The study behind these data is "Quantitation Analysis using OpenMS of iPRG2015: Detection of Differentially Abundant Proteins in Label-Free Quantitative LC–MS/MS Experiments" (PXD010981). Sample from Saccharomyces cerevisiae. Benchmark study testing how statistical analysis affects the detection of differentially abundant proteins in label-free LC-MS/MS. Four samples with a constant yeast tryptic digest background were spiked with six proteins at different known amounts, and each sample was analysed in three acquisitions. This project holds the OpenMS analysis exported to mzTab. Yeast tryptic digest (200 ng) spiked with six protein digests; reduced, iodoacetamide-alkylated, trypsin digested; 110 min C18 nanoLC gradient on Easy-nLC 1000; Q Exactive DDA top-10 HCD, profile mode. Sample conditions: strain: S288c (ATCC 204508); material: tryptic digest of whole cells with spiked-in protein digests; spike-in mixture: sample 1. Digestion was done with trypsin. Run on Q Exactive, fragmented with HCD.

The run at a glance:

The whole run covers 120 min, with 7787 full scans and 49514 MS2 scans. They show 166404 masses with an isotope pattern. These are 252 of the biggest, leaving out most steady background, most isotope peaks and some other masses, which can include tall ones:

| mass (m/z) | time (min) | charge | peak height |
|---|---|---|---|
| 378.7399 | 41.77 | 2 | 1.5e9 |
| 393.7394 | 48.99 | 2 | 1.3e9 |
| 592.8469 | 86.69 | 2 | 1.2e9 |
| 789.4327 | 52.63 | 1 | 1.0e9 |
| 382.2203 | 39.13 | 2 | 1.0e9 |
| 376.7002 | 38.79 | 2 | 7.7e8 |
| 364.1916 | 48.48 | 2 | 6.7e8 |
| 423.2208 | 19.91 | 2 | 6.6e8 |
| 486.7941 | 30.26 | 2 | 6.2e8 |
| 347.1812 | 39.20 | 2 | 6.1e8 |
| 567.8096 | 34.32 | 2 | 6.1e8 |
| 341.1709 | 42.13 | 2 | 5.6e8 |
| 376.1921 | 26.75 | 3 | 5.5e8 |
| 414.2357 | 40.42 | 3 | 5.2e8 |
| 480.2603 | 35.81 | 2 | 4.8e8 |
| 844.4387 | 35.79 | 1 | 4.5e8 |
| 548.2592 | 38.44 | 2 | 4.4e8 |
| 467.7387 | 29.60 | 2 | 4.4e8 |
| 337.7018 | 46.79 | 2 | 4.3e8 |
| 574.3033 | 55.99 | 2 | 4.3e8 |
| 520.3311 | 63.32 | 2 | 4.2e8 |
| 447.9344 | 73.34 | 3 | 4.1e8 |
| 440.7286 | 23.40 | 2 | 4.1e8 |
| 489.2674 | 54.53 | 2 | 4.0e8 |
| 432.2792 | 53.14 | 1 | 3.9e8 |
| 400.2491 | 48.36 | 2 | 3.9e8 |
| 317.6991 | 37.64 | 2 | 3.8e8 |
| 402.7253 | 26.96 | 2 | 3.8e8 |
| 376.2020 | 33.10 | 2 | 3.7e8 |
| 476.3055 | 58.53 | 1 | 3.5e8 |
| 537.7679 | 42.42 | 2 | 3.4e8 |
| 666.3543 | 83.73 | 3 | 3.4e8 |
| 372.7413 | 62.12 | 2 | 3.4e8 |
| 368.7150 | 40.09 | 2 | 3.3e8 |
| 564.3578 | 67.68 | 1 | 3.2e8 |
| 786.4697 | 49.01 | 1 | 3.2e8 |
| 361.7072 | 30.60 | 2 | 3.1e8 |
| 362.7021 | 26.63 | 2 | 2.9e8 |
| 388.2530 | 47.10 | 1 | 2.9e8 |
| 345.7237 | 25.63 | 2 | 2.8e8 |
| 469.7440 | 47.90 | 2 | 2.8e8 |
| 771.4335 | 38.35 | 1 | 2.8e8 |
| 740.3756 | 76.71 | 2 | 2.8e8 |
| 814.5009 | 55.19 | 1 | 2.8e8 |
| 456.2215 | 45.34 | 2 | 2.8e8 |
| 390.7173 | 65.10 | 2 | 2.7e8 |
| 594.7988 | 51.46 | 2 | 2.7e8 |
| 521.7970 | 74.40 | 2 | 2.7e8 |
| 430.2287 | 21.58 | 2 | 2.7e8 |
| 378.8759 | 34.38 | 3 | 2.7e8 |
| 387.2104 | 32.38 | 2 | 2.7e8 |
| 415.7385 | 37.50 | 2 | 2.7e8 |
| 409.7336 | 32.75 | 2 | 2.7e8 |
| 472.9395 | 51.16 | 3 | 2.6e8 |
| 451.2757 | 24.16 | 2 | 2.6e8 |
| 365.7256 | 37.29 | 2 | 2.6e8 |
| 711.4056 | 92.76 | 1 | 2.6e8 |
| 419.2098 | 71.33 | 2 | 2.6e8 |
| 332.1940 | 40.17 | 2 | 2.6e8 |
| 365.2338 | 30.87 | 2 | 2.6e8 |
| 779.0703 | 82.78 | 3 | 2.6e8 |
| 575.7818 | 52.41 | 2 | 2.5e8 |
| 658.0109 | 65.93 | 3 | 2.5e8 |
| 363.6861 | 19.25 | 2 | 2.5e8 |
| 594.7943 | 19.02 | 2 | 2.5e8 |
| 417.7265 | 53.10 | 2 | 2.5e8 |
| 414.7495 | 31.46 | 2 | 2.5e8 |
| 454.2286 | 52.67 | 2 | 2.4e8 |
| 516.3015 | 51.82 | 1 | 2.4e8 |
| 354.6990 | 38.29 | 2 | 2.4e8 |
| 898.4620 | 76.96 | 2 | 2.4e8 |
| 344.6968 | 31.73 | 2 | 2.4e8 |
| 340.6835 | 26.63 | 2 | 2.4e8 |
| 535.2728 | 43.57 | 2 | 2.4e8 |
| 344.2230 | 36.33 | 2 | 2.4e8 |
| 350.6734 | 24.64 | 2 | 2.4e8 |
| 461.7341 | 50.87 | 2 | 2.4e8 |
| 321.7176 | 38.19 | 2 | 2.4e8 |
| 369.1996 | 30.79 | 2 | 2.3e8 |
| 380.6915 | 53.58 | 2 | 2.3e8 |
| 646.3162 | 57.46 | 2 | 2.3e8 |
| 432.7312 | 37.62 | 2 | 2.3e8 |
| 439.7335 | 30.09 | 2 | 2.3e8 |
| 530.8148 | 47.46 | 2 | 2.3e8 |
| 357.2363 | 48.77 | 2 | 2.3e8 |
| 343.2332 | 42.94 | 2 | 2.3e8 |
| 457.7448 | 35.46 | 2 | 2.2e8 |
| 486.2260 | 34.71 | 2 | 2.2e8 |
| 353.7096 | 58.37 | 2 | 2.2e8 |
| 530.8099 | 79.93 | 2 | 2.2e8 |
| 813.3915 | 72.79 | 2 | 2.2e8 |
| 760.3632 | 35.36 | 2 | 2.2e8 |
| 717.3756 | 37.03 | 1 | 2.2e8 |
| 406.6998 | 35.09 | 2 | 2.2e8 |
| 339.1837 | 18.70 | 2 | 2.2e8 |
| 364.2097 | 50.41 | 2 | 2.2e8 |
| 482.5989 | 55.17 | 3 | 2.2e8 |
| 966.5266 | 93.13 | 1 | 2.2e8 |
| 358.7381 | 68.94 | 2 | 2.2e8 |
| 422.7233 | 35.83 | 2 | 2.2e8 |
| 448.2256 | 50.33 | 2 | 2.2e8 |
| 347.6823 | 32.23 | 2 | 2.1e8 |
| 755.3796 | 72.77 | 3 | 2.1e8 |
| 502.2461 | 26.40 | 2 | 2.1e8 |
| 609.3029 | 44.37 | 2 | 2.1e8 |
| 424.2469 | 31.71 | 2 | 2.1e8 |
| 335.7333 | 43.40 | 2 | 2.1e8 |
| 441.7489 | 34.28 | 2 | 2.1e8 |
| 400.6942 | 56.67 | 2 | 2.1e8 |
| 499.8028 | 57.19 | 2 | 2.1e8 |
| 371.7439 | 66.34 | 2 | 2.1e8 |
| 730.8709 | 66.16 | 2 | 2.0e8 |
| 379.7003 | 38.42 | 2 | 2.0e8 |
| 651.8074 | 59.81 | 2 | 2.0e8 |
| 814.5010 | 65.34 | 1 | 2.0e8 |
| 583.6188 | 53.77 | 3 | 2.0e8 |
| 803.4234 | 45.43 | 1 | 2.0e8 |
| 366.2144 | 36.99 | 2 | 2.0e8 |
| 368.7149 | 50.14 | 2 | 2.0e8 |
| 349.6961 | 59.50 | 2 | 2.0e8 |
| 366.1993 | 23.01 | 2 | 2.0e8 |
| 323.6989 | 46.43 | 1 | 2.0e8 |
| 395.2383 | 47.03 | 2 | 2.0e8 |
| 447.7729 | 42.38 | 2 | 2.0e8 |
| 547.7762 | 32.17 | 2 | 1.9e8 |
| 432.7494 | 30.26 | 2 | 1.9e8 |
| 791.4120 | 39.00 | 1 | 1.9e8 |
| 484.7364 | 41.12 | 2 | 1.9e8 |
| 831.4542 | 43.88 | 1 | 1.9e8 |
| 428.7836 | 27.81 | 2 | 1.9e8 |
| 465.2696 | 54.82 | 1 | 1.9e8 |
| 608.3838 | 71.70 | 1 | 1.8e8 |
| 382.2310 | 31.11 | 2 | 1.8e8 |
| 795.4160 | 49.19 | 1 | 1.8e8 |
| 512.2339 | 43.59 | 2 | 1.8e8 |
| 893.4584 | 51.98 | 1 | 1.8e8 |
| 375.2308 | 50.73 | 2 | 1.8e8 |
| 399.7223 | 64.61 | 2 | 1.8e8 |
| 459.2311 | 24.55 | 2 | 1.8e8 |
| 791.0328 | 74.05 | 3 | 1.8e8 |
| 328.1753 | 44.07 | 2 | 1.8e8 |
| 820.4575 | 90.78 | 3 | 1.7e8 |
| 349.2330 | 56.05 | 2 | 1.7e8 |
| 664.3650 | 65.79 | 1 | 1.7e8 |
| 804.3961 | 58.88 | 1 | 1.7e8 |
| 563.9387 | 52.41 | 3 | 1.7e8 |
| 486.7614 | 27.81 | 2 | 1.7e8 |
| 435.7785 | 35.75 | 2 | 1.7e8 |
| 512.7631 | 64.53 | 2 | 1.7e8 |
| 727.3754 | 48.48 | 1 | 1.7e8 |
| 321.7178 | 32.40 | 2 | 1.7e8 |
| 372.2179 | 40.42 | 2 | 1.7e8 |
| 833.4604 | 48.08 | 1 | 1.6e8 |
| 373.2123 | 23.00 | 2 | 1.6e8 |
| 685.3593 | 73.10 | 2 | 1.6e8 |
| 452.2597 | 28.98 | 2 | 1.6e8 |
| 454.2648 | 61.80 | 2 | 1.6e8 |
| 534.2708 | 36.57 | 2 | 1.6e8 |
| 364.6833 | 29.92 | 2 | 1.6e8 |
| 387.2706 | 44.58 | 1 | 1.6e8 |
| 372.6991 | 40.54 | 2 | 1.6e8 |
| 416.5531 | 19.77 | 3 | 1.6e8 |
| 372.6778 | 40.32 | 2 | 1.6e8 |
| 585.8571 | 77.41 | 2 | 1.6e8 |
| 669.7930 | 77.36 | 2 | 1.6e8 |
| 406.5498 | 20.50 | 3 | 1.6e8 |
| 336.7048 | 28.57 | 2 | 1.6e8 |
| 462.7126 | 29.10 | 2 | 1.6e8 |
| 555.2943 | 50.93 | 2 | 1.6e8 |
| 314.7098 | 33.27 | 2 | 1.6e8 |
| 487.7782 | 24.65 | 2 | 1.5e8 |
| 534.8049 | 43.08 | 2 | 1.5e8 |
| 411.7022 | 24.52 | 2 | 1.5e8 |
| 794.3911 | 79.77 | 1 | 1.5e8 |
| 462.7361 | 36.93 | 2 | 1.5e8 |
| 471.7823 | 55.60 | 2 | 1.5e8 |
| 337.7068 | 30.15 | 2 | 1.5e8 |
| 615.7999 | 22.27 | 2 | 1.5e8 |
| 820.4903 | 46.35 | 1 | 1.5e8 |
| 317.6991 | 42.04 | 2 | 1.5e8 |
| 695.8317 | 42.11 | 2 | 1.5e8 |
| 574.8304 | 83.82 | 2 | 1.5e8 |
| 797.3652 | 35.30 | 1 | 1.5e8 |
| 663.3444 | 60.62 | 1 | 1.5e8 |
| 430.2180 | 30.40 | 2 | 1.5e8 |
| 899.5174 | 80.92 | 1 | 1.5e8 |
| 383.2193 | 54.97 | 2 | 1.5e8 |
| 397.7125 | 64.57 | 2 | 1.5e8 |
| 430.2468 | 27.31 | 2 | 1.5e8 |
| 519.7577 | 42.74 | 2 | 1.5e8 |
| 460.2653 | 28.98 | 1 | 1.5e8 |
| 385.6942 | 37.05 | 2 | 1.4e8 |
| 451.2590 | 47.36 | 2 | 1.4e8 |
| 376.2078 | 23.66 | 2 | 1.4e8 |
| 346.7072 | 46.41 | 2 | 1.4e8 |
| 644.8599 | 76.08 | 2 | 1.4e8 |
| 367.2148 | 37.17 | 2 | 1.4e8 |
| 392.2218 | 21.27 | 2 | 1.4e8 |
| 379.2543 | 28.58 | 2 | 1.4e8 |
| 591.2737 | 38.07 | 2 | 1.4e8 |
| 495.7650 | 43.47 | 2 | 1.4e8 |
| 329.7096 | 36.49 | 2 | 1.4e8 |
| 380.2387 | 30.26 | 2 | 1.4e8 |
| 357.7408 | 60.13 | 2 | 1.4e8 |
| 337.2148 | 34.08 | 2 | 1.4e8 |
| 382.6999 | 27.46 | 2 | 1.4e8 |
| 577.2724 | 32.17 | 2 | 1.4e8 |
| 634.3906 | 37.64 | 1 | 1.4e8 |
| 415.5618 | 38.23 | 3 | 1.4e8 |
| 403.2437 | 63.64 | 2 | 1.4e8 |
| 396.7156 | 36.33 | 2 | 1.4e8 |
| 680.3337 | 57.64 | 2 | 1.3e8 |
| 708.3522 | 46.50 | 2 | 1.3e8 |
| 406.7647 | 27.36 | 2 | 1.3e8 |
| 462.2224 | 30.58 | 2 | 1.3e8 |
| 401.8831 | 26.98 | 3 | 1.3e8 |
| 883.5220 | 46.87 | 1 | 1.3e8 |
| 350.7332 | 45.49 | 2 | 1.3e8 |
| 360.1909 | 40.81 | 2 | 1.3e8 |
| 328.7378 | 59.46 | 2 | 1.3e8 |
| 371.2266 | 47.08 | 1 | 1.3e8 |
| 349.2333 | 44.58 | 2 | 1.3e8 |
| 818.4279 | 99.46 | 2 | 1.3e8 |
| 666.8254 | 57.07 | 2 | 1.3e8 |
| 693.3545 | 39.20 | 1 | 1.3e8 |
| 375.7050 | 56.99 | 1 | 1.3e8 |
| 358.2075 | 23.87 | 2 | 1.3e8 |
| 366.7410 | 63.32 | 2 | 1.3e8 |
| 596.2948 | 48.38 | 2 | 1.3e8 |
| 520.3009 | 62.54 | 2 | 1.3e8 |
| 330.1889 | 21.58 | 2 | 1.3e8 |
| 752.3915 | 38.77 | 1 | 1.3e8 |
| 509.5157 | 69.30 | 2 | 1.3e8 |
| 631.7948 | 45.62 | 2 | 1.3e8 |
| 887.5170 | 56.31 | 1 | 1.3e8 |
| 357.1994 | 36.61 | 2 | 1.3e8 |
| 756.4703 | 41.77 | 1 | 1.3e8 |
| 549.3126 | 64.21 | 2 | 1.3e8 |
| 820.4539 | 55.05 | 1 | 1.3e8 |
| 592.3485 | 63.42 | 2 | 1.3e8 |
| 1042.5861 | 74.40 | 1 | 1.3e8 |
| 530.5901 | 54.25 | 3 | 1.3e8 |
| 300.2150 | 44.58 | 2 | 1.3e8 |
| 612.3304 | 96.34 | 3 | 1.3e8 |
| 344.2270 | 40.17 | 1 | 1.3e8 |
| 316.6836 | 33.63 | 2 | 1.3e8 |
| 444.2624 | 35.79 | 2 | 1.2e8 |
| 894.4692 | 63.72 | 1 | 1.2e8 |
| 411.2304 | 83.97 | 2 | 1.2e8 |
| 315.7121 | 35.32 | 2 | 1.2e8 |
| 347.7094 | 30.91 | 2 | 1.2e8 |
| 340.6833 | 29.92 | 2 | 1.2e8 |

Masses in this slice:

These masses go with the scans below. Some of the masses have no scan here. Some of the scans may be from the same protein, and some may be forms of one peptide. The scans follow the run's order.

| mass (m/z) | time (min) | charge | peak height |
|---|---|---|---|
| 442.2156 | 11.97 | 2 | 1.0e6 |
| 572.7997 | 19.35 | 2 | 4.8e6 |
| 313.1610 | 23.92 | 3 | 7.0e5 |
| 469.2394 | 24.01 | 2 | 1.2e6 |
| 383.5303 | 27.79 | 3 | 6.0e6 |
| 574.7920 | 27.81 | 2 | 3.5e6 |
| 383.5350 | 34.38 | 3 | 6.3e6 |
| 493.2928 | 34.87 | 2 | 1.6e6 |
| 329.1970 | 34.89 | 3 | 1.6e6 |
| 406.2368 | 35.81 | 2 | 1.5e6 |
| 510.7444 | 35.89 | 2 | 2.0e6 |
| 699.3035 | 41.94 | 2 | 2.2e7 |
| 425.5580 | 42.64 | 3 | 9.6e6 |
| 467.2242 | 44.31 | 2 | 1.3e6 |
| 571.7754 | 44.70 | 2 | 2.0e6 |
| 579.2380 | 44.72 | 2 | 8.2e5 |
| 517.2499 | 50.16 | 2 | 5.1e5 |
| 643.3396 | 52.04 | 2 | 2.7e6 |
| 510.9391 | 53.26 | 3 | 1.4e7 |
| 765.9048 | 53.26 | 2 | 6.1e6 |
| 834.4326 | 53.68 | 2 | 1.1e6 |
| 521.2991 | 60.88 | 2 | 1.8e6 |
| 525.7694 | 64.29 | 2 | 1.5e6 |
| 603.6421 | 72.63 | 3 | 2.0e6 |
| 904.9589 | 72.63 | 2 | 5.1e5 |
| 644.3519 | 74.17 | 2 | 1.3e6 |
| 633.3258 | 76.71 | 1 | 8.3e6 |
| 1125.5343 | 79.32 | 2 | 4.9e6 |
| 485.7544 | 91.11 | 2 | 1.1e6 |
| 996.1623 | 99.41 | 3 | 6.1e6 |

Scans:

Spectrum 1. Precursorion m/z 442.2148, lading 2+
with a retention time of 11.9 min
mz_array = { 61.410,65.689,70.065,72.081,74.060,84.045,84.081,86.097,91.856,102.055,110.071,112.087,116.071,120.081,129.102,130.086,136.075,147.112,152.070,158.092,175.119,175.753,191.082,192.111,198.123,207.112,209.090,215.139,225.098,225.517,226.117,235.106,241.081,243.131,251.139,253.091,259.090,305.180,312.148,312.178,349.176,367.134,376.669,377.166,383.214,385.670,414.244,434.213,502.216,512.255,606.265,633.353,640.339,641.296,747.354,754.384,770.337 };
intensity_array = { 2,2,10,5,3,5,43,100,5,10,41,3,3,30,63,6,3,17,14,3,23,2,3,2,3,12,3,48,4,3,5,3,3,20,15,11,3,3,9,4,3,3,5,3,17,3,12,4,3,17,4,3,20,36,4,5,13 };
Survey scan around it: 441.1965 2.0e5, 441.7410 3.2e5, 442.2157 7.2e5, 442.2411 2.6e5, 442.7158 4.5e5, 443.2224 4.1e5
Top hit: LEEEAHR - 99%
Marked peaks: 84.045 is E-H2O immonium, 86.097 is L/I immonium, 102.055 is E immonium, 110.071 is H immonium, 112.087 is R-NH3 immonium, 158.092 is y1-NH3, 175.119 is y1, 215.139 is a2, 241.081 is int(EE-H2O), 243.131 is b2, 259.090 is int(EE), 312.148 is y5-H2O 2+, 312.178 is y2, 376.669 is y6-H2O 2+, 377.166 is y6-NH3 2+, 383.214 is y3, 385.670 is y6 2+, 512.255 is y4, 641.296 is y5, 770.337 is y6

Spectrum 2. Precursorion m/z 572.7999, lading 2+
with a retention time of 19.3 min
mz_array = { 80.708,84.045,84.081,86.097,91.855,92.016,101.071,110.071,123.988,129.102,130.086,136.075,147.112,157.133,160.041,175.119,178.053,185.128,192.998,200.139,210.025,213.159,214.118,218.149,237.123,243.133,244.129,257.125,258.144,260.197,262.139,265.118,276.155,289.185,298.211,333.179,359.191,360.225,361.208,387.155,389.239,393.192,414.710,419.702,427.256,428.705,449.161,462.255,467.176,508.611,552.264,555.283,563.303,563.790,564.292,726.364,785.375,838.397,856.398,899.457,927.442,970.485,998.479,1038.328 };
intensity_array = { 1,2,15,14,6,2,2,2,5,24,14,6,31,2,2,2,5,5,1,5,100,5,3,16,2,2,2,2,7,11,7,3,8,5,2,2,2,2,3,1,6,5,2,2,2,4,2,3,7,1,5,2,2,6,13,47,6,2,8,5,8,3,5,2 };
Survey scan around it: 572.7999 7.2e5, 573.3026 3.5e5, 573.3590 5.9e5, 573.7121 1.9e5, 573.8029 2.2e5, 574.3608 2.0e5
Top hit: QREIEEAAAK - 60%
Marked peaks: 84.045 is E-H2O immonium, 84.081 is K-NH3 immonium, 86.097 is L/I immonium, 101.071 is a1, 129.102 is y1-H2O, 130.086 is y1-NH3, 147.112 is y1, 200.139 is y2-H2O, 214.118 is int(AAA), 218.149 is y2, 289.185 is y3, 360.225 is y4, 393.192 is b6 2+, 419.702 is b7-H2O 2+, 428.705 is b7 2+, 563.790 is p-H2O 2+, 564.292 is p-NH3 2+, 785.375 is b6, 838.397 is b7-H2O, 899.457 is a8, 927.442 is b8, 970.485 is a9, 998.479 is b9

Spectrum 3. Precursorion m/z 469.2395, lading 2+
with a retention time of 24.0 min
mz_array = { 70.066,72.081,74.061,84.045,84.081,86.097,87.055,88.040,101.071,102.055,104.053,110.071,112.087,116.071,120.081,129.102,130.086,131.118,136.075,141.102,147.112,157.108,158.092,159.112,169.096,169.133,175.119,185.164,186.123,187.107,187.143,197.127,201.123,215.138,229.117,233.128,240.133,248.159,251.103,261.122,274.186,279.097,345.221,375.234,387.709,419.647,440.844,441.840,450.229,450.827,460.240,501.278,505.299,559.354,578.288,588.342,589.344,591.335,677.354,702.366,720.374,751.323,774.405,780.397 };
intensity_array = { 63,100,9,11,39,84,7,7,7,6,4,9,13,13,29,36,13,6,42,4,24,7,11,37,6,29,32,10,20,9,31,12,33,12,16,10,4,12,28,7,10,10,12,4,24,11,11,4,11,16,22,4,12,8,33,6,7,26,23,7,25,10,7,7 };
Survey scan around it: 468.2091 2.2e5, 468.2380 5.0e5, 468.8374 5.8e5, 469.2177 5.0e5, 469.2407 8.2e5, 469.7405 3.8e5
Top hit: YPVQTSSR - 95%
Marked peaks: 70.066 is P immonium, 72.081 is V immonium, 74.061 is T immonium, 84.045 is Q-NH3 immonium, 101.071 is Q immonium, 112.087 is R-NH3 immonium, 136.075 is Y immonium, 157.108 is y1-H2O, 158.092 is y1-NH3, 175.119 is y1, 233.128 is a2, 261.122 is b2, 387.709 is y7 2+, 450.229 is y4, 578.288 is y5, 677.354 is y6, 774.405 is y7

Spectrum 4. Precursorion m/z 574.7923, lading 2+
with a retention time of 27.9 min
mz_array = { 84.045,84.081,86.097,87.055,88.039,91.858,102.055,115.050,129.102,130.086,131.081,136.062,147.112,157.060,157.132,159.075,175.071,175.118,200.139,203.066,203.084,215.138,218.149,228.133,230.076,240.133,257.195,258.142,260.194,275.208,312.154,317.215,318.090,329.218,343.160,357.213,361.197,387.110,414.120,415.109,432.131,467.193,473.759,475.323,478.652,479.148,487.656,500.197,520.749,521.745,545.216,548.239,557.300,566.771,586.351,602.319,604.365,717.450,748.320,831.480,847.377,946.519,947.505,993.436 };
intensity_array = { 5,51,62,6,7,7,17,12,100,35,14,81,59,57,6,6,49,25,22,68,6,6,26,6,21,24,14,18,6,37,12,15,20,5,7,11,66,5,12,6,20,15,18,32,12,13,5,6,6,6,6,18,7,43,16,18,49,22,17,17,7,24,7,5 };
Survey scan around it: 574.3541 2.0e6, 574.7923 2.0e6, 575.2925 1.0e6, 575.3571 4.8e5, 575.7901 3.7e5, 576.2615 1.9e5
Top hit: SDDNIESIKK - 99%
Marked peaks: 84.045 is E-H2O immonium, 84.081 is K-NH3 immonium, 86.097 is L/I immonium, 87.055 is N immonium, 88.039 is D immonium, 102.055 is E immonium, 129.102 is y1-H2O, 130.086 is y1-NH3, 147.112 is y1, 175.071 is a2, 203.066 is b2, 257.195 is y2-H2O, 275.208 is y2, 318.090 is b3, 329.218 is int(SIK), 343.160 is int(DNI), 414.120 is b4-H2O, 415.109 is b4-NH3, 432.131 is b4, 473.759 is y8 2+, 475.323 is y4, 545.216 is b5, 586.351 is y5-H2O, 604.365 is y5, 717.450 is y6, 831.480 is y7, 946.519 is y8

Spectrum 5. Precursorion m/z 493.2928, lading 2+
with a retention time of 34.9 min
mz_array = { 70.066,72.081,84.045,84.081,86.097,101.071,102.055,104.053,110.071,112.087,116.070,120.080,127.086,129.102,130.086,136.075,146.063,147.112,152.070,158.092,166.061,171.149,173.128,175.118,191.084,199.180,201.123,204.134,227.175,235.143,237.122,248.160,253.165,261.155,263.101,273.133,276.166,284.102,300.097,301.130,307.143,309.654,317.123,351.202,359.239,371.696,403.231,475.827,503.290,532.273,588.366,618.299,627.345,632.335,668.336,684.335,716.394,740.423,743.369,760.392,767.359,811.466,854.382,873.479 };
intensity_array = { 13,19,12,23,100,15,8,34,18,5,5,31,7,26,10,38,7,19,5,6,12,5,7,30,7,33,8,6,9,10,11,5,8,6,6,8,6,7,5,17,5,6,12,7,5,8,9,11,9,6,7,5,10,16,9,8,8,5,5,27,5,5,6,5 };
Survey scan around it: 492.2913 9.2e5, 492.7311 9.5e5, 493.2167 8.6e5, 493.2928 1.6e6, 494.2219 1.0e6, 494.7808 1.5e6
Top hit: IREVEIAR - 95%
Marked peaks: 72.081 is V immonium, 84.045 is E-H2O immonium, 86.097 is L/I immonium, 102.055 is E immonium, 112.087 is R-NH3 immonium, 158.092 is y1-NH3, 175.118 is y1, 253.165 is b2-NH3, 359.239 is y3, 627.345 is b5, 716.394 is y6, 740.423 is b6, 811.466 is b7

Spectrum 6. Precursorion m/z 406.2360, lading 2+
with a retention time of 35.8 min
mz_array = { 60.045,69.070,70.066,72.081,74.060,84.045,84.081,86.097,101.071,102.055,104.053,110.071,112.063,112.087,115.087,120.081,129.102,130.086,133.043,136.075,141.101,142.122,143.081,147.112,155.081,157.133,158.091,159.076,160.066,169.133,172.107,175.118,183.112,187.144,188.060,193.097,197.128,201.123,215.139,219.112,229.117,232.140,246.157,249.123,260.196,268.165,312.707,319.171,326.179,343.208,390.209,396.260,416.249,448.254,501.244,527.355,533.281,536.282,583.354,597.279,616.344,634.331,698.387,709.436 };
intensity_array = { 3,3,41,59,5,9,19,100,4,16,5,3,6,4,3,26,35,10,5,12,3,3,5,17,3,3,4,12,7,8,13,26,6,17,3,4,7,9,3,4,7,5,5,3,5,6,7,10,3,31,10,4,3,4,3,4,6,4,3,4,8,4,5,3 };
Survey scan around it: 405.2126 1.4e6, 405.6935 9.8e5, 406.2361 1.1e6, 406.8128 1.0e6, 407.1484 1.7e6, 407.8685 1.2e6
Top hit: IDLSHVK - 85%
Marked peaks: 60.045 is S immonium, 72.081 is V immonium, 84.081 is K-NH3 immonium, 86.097 is L/I immonium, 110.071 is H immonium, 129.102 is y1-H2O, 130.086 is y1-NH3, 147.112 is y1, 201.123 is a2, 229.117 is b2, 583.354 is y5, 698.387 is y6

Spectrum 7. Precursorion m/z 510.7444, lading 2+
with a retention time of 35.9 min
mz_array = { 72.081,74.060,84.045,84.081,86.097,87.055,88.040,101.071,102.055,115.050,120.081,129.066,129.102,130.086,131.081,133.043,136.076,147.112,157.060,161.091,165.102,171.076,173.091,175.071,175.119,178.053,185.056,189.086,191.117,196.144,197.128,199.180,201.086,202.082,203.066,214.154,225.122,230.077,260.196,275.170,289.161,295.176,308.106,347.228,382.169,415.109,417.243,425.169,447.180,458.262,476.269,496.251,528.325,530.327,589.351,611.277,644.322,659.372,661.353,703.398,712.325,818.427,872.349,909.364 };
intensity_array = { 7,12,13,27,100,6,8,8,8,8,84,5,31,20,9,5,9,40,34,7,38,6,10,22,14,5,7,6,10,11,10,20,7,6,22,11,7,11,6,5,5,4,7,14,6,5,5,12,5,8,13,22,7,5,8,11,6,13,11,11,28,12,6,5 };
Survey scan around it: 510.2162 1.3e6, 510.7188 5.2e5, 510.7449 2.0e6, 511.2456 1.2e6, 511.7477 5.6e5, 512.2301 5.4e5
Compared with scan 4, this peptide measures about 128.10 Da lighter. Shared peaks include scan 4's b2 and y1. Moved by the same mass: that scan's y4 to 347.228 (y3 here), y5 to 476.269 (y4 here), y6 to 589.351 (y5 here), y7 to 703.398 (y6 here), y8 to 818.427 (y7 here).
Top hit: SDDNIESIK - 99%
Marked peaks: 84.045 is E-H2O immonium, 84.081 is K-NH3 immonium, 86.097 is L/I immonium, 87.055 is N immonium, 88.040 is D immonium, 102.055 is E immonium, 129.102 is y1-H2O, 130.086 is y1-NH3, 147.112 is y1, 175.071 is a2, 185.056 is b2-H2O, 203.066 is b2, 260.196 is y2, 347.228 is y3, 415.109 is b4-NH3, 458.262 is y4-H2O, 476.269 is y4, 589.351 is y5, 703.398 is y6, 818.427 is y7

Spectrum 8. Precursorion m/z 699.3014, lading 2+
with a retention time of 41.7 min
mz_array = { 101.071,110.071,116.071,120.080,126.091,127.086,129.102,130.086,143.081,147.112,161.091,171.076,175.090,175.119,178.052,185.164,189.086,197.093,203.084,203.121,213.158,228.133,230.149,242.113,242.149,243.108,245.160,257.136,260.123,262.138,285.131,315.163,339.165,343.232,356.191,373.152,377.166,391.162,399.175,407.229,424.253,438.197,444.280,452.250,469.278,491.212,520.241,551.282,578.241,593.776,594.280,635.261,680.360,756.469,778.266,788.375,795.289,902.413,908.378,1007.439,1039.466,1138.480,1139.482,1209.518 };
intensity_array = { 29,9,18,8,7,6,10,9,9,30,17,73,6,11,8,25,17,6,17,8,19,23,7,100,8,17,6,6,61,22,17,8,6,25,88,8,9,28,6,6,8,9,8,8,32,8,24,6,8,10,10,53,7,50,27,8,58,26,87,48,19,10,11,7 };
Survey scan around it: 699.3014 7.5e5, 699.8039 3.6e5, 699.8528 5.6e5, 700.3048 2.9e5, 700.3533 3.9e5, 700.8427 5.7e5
Top hit: STAMVLC[Carbamidomethyl]GSNDDK - 99%
Marked peaks: 129.102 is y1-H2O, 130.086 is y1-NH3, 147.112 is y1, 161.091 is a2, 171.076 is b2-H2O, 175.090 is int(AM-CO), 185.164 is int(VL-CO), 189.086 is b2, 203.084 is int(AM), 213.158 is int(VL), 242.113 is b3-H2O, 260.123 is b3, 262.138 is y2, 373.152 is b4-H2O, 377.166 is y3, 391.162 is b4, 491.212 is y4, 578.241 is y5, 635.261 is y6, 778.266 is y7-NH3, 795.289 is y7, 908.378 is y8, 1007.439 is y9, 1138.480 is y10, 1139.482 is y10 13C, 1209.518 is y11

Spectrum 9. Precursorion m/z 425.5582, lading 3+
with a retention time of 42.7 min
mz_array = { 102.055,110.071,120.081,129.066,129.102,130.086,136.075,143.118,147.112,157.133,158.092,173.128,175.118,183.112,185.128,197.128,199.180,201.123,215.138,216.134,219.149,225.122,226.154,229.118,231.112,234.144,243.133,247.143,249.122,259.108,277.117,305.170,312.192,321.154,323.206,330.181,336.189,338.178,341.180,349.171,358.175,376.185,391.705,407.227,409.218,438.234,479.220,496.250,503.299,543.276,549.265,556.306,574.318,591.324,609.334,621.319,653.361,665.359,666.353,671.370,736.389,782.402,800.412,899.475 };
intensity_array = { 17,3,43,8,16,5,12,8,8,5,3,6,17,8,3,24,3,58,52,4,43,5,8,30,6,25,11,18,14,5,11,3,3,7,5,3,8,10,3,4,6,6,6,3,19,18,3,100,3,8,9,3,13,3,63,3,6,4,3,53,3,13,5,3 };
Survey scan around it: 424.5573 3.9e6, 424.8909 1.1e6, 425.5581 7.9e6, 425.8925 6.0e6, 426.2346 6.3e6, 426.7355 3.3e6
Top hit: VEFVEPPKDSK - 99%
Marked peaks: 102.055 is E immonium, 120.081 is F immonium, 129.102 is y1-H2O, 130.086 is y1-NH3, 147.112 is y1, 201.123 is a2, 216.134 is y2-H2O, 229.118 is b2, 234.144 is y2, 323.206 is int(PPK), 336.189 is y6 2+, 341.180 is int(PKD), 349.171 is y3, 358.175 is b3-H2O, 376.185 is b3, 391.705 is y7-H2O 2+, 438.234 is int(PPKD), 556.306 is y5-H2O, 574.318 is y5, 653.361 is y6-H2O, 671.370 is y6, 782.402 is y7-H2O, 800.412 is y7, 899.475 is y8

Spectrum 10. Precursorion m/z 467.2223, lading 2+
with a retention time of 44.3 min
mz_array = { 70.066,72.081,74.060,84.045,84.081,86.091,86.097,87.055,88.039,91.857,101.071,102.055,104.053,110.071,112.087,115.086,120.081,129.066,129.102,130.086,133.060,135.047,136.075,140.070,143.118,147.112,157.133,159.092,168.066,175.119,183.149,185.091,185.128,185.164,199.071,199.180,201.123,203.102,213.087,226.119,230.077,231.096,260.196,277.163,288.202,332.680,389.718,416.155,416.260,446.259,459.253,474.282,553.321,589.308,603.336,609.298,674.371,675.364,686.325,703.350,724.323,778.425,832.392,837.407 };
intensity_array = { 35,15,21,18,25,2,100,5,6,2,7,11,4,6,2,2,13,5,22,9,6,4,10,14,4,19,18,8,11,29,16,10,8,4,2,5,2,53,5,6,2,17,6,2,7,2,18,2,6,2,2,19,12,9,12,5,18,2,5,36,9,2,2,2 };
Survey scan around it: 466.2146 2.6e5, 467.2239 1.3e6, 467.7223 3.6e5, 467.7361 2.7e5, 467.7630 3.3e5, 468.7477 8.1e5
Top hit: TENDWIR - 99%
Marked peaks: 74.060 is a1, 84.045 is E-H2O immonium, 86.097 is L/I immonium, 87.055 is N immonium, 88.039 is D immonium, 102.055 is E immonium, 112.087 is R-NH3 immonium, 159.092 is W immonium, 175.119 is y1, 203.102 is a2, 213.087 is b2-H2O, 230.077 is int(ND), 231.096 is b2, 288.202 is y2, 416.155 is int(NDW), 474.282 is y3, 589.308 is y4, 686.325 is y5-NH3, 703.350 is y5, 832.392 is y6

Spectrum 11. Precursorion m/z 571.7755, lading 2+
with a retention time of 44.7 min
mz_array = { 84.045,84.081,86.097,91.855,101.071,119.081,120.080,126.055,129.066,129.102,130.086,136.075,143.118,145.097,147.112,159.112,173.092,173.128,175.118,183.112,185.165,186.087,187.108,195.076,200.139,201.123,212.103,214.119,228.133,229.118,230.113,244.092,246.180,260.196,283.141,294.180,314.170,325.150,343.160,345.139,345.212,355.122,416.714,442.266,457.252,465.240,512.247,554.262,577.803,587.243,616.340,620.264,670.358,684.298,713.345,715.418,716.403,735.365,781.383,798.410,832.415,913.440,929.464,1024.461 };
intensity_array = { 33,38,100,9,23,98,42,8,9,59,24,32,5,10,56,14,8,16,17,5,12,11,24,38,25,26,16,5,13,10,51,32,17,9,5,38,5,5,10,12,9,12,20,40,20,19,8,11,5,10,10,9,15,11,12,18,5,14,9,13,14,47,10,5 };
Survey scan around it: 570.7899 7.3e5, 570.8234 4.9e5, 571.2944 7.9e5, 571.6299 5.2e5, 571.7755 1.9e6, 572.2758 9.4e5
Top hit: TQDQVNYFK - 99%
Marked peaks: 84.045 is Q-NH3 immonium, 84.081 is K-NH3 immonium, 101.071 is Q immonium, 120.080 is F immonium, 129.102 is y1-H2O, 130.086 is y1-NH3, 136.075 is Y immonium, 147.112 is y1, 212.103 is b2-H2O, 230.113 is b2, 294.180 is y2, 343.160 is int(DQV), 345.139 is b3, 512.247 is y8-H2O 2+, 670.358 is y5, 781.383 is y6-NH3, 798.410 is y6, 913.440 is y7, 1024.461 is y8-NH3

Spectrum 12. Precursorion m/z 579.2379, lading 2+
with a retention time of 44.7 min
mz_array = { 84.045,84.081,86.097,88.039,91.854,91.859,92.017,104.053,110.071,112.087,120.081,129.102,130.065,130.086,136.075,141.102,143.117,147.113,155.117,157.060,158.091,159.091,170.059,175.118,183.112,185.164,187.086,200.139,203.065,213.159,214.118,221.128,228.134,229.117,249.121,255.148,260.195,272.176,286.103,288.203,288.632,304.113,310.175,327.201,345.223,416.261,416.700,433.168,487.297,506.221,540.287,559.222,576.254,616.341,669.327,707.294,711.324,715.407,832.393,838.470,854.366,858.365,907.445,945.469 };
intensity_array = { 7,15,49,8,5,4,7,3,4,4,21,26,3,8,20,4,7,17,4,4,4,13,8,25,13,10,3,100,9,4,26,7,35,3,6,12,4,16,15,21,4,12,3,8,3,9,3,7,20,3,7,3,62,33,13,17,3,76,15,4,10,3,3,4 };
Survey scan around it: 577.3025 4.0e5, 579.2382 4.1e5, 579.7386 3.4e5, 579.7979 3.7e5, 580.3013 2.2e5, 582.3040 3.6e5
Top hit: SDTFMPC[Carbamidomethyl]SGR - 99%
Marked peaks: 88.039 is D immonium, 104.053 is M immonium, 112.087 is R-NH3 immonium, 120.081 is F immonium, 158.091 is y1-NH3, 175.118 is y1, 203.065 is b2, 286.103 is b3-H2O, 288.632 is y5 2+, 304.113 is b3, 433.168 is b4-H2O, 559.222 is y5-NH3, 576.254 is y5, 707.294 is y6, 854.366 is y7

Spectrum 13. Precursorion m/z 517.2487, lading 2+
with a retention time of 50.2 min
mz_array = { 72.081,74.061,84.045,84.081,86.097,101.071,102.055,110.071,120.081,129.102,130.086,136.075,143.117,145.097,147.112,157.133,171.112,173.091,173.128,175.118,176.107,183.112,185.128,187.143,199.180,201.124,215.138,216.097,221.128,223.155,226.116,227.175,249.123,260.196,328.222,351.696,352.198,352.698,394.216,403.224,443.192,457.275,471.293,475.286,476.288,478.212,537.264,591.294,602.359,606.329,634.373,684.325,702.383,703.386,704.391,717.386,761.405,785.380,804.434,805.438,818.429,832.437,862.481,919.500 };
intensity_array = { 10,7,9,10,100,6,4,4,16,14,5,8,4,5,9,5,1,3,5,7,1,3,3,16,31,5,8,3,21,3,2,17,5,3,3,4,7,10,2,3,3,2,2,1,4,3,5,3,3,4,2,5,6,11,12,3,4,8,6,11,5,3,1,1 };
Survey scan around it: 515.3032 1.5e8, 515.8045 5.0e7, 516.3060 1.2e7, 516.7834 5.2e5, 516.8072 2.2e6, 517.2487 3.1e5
Top hit: TFTFSTSSR - 70%
Marked peaks: 74.061 is a1, 120.081 is F immonium, 175.118 is y1, 221.128 is a2, 249.123 is b2, 537.264 is y5, 684.325 is y6, 785.380 is y7

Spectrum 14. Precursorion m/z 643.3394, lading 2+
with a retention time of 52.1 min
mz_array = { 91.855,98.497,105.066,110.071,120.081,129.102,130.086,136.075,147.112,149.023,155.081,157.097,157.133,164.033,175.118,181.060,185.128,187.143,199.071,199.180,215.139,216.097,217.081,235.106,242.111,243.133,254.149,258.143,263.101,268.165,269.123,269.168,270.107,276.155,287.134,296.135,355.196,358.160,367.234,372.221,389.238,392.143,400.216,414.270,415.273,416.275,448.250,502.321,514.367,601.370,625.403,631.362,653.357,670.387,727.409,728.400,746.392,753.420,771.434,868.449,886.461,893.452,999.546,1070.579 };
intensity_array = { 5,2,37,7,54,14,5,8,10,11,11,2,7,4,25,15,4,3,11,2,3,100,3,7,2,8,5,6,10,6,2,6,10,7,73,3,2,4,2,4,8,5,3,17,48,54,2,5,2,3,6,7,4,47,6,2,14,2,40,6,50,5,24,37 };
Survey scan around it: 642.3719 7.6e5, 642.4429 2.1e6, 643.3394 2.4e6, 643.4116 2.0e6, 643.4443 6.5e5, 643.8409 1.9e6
Top hit: SQAIDTPGVIER - 99%
Marked peaks: 129.102 is int(GV-CO), 155.081 is int(PG), 157.097 is int(GV), 157.133 is int(AI-CO), 175.118 is y1, 185.128 is int(AI), 199.071 is b2-NH3, 215.139 is int(IE-CO), 216.097 is b2, 217.081 is int(DT), 243.133 is int(IE), 254.149 is int(PGV), 269.123 is b3-H2O, 270.107 is b3-NH3, 287.134 is b3, 355.196 is int(TPGV), 367.234 is int(PGVI), 372.221 is a4, 400.216 is b4, 653.357 is y6-NH3, 670.387 is y6, 753.420 is y7-H2O, 771.434 is y7, 868.449 is y8-H2O, 886.461 is y8, 999.546 is y9, 1070.579 is y10

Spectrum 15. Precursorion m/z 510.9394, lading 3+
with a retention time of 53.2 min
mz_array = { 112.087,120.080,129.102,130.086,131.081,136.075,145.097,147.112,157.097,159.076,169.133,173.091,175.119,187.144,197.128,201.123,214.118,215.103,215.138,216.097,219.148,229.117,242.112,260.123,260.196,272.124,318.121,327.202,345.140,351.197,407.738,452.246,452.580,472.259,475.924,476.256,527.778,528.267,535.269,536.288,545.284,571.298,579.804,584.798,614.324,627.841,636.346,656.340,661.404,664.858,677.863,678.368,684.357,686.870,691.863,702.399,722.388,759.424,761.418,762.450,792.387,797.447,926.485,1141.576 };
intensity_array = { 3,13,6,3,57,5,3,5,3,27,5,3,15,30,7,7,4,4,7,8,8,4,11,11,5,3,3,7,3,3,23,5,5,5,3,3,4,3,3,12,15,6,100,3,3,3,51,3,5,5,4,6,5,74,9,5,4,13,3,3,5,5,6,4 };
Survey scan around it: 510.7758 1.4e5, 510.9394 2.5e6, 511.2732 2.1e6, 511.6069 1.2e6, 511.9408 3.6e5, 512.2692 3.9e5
Top hit: SATLSQEIRPIC[Carbamidomethyl]R - 99%
Marked peaks: 112.087 is R-NH3 immonium, 131.081 is a2, 145.097 is int(AT-CO), 159.076 is b2, 173.091 is int(AT), 175.119 is y1, 187.144 is int(TL-CO), 197.128 is int(TL-H2O), 201.123 is int(LS), 215.138 is int(TL), 216.097 is int(SQ), 242.112 is b3-H2O, 260.123 is b3, 318.121 is y2-NH3, 345.140 is int(SQE), 351.197 is y5 2+, 407.738 is y6 2+, 472.259 is y7 2+, 527.778 is y8-NH3 2+, 536.288 is y8 2+, 545.284 is y4, 579.804 is y9 2+, 636.346 is y10 2+, 677.863 is y11-H2O 2+, 678.368 is y11-H2O 2+ 13C, 684.357 is y5-NH3, 686.870 is y11 2+, 722.388 is y12 2+, 797.447 is y6-NH3, 926.485 is y7-NH3, 1141.576 is y9-NH3

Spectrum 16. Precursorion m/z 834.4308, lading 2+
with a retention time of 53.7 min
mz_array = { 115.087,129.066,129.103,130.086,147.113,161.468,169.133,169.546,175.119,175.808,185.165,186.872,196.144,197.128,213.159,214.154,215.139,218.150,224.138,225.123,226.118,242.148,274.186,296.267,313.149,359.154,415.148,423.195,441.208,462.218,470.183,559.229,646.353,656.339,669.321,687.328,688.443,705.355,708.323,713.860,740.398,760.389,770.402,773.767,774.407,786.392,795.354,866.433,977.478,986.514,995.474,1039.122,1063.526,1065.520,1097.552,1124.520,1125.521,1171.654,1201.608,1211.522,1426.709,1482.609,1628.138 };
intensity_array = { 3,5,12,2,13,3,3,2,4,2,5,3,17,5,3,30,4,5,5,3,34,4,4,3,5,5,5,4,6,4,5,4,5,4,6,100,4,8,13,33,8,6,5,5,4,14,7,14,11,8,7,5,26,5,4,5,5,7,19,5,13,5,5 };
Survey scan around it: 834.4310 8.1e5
Top hit: QIPQSQSLVPQEDAK - 99%
Marked peaks: 129.103 is y1-H2O, 130.086 is y1-NH3, 147.113 is y1, 169.133 is int(VP-CO), 185.165 is int(LV-CO), 197.128 is int(VP), 213.159 is int(LV), 214.154 is a2, 218.150 is y2, 224.138 is b2-H2O, 225.123 is b2-NH3, 226.118 is int(PQ), 242.148 is b2, 313.149 is int(PQS), 441.208 is int(PQSQ), 462.218 is y4, 656.339 is y12-H2O 2+, 669.321 is y6-H2O, 687.328 is y6, 705.355 is y13-NH3 2+, 713.860 is y13 2+, 770.402 is y14 2+, 786.392 is y7, 986.514 is y9, 1097.552 is y10-NH3, 1201.608 is y11, 1426.709 is y13

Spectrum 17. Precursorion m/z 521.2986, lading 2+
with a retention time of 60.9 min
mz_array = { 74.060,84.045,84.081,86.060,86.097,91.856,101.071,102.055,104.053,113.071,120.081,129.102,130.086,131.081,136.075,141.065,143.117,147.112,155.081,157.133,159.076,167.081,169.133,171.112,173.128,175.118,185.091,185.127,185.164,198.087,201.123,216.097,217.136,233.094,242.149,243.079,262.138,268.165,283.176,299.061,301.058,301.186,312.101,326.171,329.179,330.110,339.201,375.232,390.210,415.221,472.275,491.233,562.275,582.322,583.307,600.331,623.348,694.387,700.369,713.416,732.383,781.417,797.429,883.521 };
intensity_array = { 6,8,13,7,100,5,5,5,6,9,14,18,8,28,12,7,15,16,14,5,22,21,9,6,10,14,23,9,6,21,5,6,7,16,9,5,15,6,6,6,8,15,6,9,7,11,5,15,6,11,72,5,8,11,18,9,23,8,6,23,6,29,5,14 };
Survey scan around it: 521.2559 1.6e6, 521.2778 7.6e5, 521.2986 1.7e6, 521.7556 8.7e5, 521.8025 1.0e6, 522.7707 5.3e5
Top hit: GTGLLQPLDK - 99%
Marked peaks: 74.060 is T immonium, 84.045 is Q-NH3 immonium, 84.081 is K-NH3 immonium, 86.097 is L/I immonium, 101.071 is Q immonium, 129.102 is y1-H2O, 130.086 is y1-NH3, 131.081 is a2, 141.065 is b2-H2O, 143.117 is int(GL-CO), 147.112 is y1, 159.076 is b2, 171.112 is int(GL), 198.087 is b3-H2O, 216.097 is b3, 242.149 is int(LQ), 262.138 is y2, 301.186 is a4, 326.171 is int(PLD), 329.179 is b4, 339.201 is int(LQP), 472.275 is y4, 582.322 is y5-H2O, 583.307 is y5-NH3, 600.331 is y5, 713.416 is y6, 883.521 is y8

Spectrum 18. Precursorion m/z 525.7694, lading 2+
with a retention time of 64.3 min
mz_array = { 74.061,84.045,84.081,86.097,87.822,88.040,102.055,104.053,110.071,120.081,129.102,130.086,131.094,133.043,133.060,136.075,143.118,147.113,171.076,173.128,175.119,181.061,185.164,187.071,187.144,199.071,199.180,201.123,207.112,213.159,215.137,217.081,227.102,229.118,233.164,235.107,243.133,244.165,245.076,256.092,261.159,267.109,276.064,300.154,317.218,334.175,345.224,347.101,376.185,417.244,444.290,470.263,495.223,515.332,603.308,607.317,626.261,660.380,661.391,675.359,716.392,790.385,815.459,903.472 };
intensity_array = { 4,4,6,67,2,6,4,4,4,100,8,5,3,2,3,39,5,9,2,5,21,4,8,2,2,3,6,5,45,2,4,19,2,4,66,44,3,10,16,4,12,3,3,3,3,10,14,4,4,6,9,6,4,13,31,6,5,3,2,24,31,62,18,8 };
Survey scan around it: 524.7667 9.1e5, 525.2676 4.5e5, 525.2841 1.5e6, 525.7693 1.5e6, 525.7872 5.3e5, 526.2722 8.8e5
Top hit: FLDC[Carbamidomethyl]AVGLR - 90%
Marked peaks: 86.097 is L/I immonium, 88.040 is D immonium, 120.081 is F immonium, 133.043 is C(cam) immonium, 175.119 is y1, 201.123 is int(LD-CO), 229.118 is int(LD), 233.164 is a2, 261.159 is b2, 276.064 is int(DC[Carbamidomethyl]), 345.224 is y3, 347.101 is int(DC[Carbamidomethyl]A), 376.185 is b3, 444.290 is y4, 515.332 is y5, 675.359 is y6, 790.385 is y7, 903.472 is y8

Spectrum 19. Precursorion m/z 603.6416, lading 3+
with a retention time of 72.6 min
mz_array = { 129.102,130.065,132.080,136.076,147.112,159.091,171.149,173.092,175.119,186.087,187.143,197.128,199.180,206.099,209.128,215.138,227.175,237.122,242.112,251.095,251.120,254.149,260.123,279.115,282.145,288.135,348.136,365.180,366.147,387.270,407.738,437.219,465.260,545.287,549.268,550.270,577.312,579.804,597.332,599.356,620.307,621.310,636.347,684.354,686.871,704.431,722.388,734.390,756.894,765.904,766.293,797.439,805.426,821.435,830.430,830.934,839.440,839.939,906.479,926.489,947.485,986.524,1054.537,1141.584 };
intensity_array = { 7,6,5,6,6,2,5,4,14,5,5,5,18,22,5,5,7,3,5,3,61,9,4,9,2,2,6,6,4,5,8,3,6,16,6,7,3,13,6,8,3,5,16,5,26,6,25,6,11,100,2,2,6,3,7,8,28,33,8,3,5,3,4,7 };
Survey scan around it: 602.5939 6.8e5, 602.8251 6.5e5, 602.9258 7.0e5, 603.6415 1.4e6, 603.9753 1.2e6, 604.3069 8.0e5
Against scan 15, the neutral mass is about 278.11 Da heavier. Shared peaks include that scan's y1, y4, y6 2+, y9 2+, y10 2+, y11 2+ and y12 2+.
Top hit: MFSATLSQEIRPIC[Carbamidomethyl]R - 99%
Marked peaks: 173.092 is int(AT), 175.119 is y1, 187.143 is int(TL-CO), 197.128 is int(TL-H2O), 215.138 is int(TL), 242.112 is int(SAT-H2O), 251.120 is a2, 260.123 is int(SAT), 279.115 is b2, 348.136 is b3-H2O, 366.147 is b3, 407.738 is y6 2+, 545.287 is y4, 579.804 is y9 2+, 636.347 is y10 2+, 684.354 is y5-NH3, 686.871 is y11 2+, 722.388 is y12 2+, 756.894 is y13-H2O 2+, 765.904 is y13 2+, 797.439 is y6-NH3, 830.430 is y14-H2O 2+, 830.934 is y14-H2O 2+ 13C, 839.440 is y14 2+, 839.939 is y14 2+ 13C, 926.489 is y7-NH3, 1054.537 is y8-NH3, 1141.584 is y9-NH3

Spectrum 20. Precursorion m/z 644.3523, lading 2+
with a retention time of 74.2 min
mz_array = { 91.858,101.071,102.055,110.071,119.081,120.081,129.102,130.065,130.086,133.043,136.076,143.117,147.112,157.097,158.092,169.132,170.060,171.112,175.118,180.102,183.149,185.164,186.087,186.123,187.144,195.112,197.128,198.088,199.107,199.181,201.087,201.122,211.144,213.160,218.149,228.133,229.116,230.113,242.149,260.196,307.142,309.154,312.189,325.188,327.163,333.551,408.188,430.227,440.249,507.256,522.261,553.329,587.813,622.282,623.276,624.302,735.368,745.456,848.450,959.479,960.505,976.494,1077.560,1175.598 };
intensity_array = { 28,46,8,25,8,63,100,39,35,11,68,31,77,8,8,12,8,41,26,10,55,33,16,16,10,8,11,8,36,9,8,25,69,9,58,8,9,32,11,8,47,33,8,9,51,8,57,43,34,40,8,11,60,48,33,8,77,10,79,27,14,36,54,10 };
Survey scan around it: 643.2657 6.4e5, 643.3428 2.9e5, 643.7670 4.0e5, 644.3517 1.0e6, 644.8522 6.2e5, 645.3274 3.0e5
Top hit: LPTQLLDVTC[Carbamidomethyl]K - 99%
Marked peaks: 101.071 is Q immonium, 129.102 is y1-H2O, 130.086 is y1-NH3, 133.043 is C(cam) immonium, 147.112 is y1, 171.112 is int(PT-CO), 183.149 is a2, 199.107 is int(PT), 201.122 is int(VT), 211.144 is b2, 229.116 is int(LD), 230.113 is int(TQ), 242.149 is int(QL), 307.142 is y2, 309.154 is int(PTQ-H2O), 312.189 is b3, 327.163 is int(PTQ), 408.188 is y3, 440.249 is b4, 507.256 is y4, 553.329 is b5, 587.813 is y10 2+, 622.282 is y5, 735.368 is y6, 848.450 is y7, 959.479 is y8-NH3, 1077.560 is y9

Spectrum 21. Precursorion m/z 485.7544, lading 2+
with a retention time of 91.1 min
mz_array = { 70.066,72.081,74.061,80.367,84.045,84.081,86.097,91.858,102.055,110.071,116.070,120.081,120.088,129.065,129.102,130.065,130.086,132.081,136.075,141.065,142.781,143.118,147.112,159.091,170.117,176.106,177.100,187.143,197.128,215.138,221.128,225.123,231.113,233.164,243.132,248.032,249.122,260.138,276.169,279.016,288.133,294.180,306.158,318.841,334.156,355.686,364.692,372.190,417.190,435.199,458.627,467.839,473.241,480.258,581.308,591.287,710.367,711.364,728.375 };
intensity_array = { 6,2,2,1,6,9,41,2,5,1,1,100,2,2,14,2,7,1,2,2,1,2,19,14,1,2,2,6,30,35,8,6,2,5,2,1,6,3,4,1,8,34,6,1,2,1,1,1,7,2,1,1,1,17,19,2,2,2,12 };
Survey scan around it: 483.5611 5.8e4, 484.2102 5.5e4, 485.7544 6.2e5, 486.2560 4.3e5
Top hit: ELFTWFK - 99%
Marked peaks: 74.061 is T immonium, 84.045 is E-H2O immonium, 84.081 is K-NH3 immonium, 86.097 is L/I immonium, 102.055 is a1, 120.081 is F immonium, 129.102 is y1-H2O, 130.086 is y1-NH3, 147.112 is y1, 159.091 is W immonium, 215.138 is a2, 221.128 is int(FT-CO), 225.123 is b2-H2O, 231.113 is int(FT-H2O), 243.132 is b2, 249.122 is int(FT), 260.138 is int(TW-CO), 276.169 is y2-H2O, 288.133 is int(TW), 294.180 is y2, 306.158 is int(WF-CO), 334.156 is int(WF), 355.686 is y5-H2O 2+, 364.692 is y5 2+, 372.190 is b3-H2O, 417.190 is int(FTW-H2O), 435.199 is int(FTW), 473.241 is b4-H2O, 480.258 is y3, 581.308 is y4, 710.367 is y5-H2O, 728.375 is y5

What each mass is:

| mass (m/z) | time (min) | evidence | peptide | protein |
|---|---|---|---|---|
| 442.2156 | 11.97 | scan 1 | LEEEAHR | RPG1 |
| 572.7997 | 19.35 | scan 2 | QREIEEAAAK (uncertain) | RPG1, if the peptide is right |
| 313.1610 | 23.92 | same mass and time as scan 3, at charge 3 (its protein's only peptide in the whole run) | YPVQTSSR | ERV2 (rests on one peptide) |
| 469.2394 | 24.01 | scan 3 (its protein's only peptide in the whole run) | YPVQTSSR | ERV2 (rests on one peptide) |
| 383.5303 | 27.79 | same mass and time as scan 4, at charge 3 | SDDNIESIKK | URA6 |
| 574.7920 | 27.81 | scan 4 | SDDNIESIKK | URA6 |
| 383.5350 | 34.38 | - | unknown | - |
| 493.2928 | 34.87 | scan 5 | IREVEIAR | RLP24 |
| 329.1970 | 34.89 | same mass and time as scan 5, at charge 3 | IREVEIAR | RLP24 |
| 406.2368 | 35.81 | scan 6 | IDLSHVK | SUB2 (or a close relative) |
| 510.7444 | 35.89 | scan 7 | SDDNIESIK | URA6 |
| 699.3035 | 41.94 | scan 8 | STAMVLC[Carbamidomethyl]GSNDDK | ARC1 |
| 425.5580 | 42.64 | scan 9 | VEFVEPPKDSK | ARC1 |
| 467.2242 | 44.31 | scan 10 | TENDWIR | POS5 |
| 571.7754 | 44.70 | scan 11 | TQDQVNYFK | YMR090W |
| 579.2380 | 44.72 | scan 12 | SDTFMPC[Carbamidomethyl]SGR | SIN3 |
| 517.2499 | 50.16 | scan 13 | TFTFSTSSR (uncertain) | BUL2, if the peptide is right |
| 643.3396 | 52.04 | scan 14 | SQAIDTPGVIER | SIN3 |
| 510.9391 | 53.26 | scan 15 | SATLSQEIRPIC[Carbamidomethyl]R | SUB2 |
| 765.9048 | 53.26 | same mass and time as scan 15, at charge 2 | SATLSQEIRPIC[Carbamidomethyl]R | SUB2 |
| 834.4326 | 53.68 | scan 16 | QIPQSQSLVPQEDAK | SIN3 |
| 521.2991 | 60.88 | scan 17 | GTGLLQPLDK | YMR090W |
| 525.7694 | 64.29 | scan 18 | FLDC[Carbamidomethyl]AVGLR | SIN3 |
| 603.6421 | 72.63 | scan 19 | MFSATLSQEIRPIC[Carbamidomethyl]R | SUB2 |
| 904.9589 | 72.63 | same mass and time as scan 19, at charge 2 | MFSATLSQEIRPIC[Carbamidomethyl]R | SUB2 |
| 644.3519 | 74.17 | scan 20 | LPTQLLDVTC[Carbamidomethyl]K | BUL2 |
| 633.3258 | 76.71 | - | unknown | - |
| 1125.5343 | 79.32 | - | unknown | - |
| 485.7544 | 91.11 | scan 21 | ELFTWFK | SIN3 |
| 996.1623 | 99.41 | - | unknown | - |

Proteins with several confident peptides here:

- Scans 4 and 7: 2 peptides of Uridylate kinase (URA6, P15700). These scans cover residues 149-158 of its 204 residues.
- Scans 6, 15 and 19: 3 peptides of ATP-dependent RNA helicase SUB2 (SUB2, Q07478). These scans cover residues 204-210 and 245-259 of its 446 residues. 1 of the peptides could also come from a close relative.
- Scans 8 and 9: 2 peptides of tRNA-aminoacylation cofactor ARC1 (ARC1, P46672). These scans cover residues 278-301 of its 376 residues.
- Scans 11 and 17: 2 peptides of UPF0659 protein YMR090W (YMR090W, Q04304). These scans cover residues 38-46 and 167-176 of its 227 residues.
- Scans 12, 14, 16, 18 and 21: 5 peptides of Transcriptional regulatory protein SIN3 (SIN3, P22579). These scans cover residues 254-265, 387-401, 715-721, 761-770 and 1441-1449 of its 1536 residues.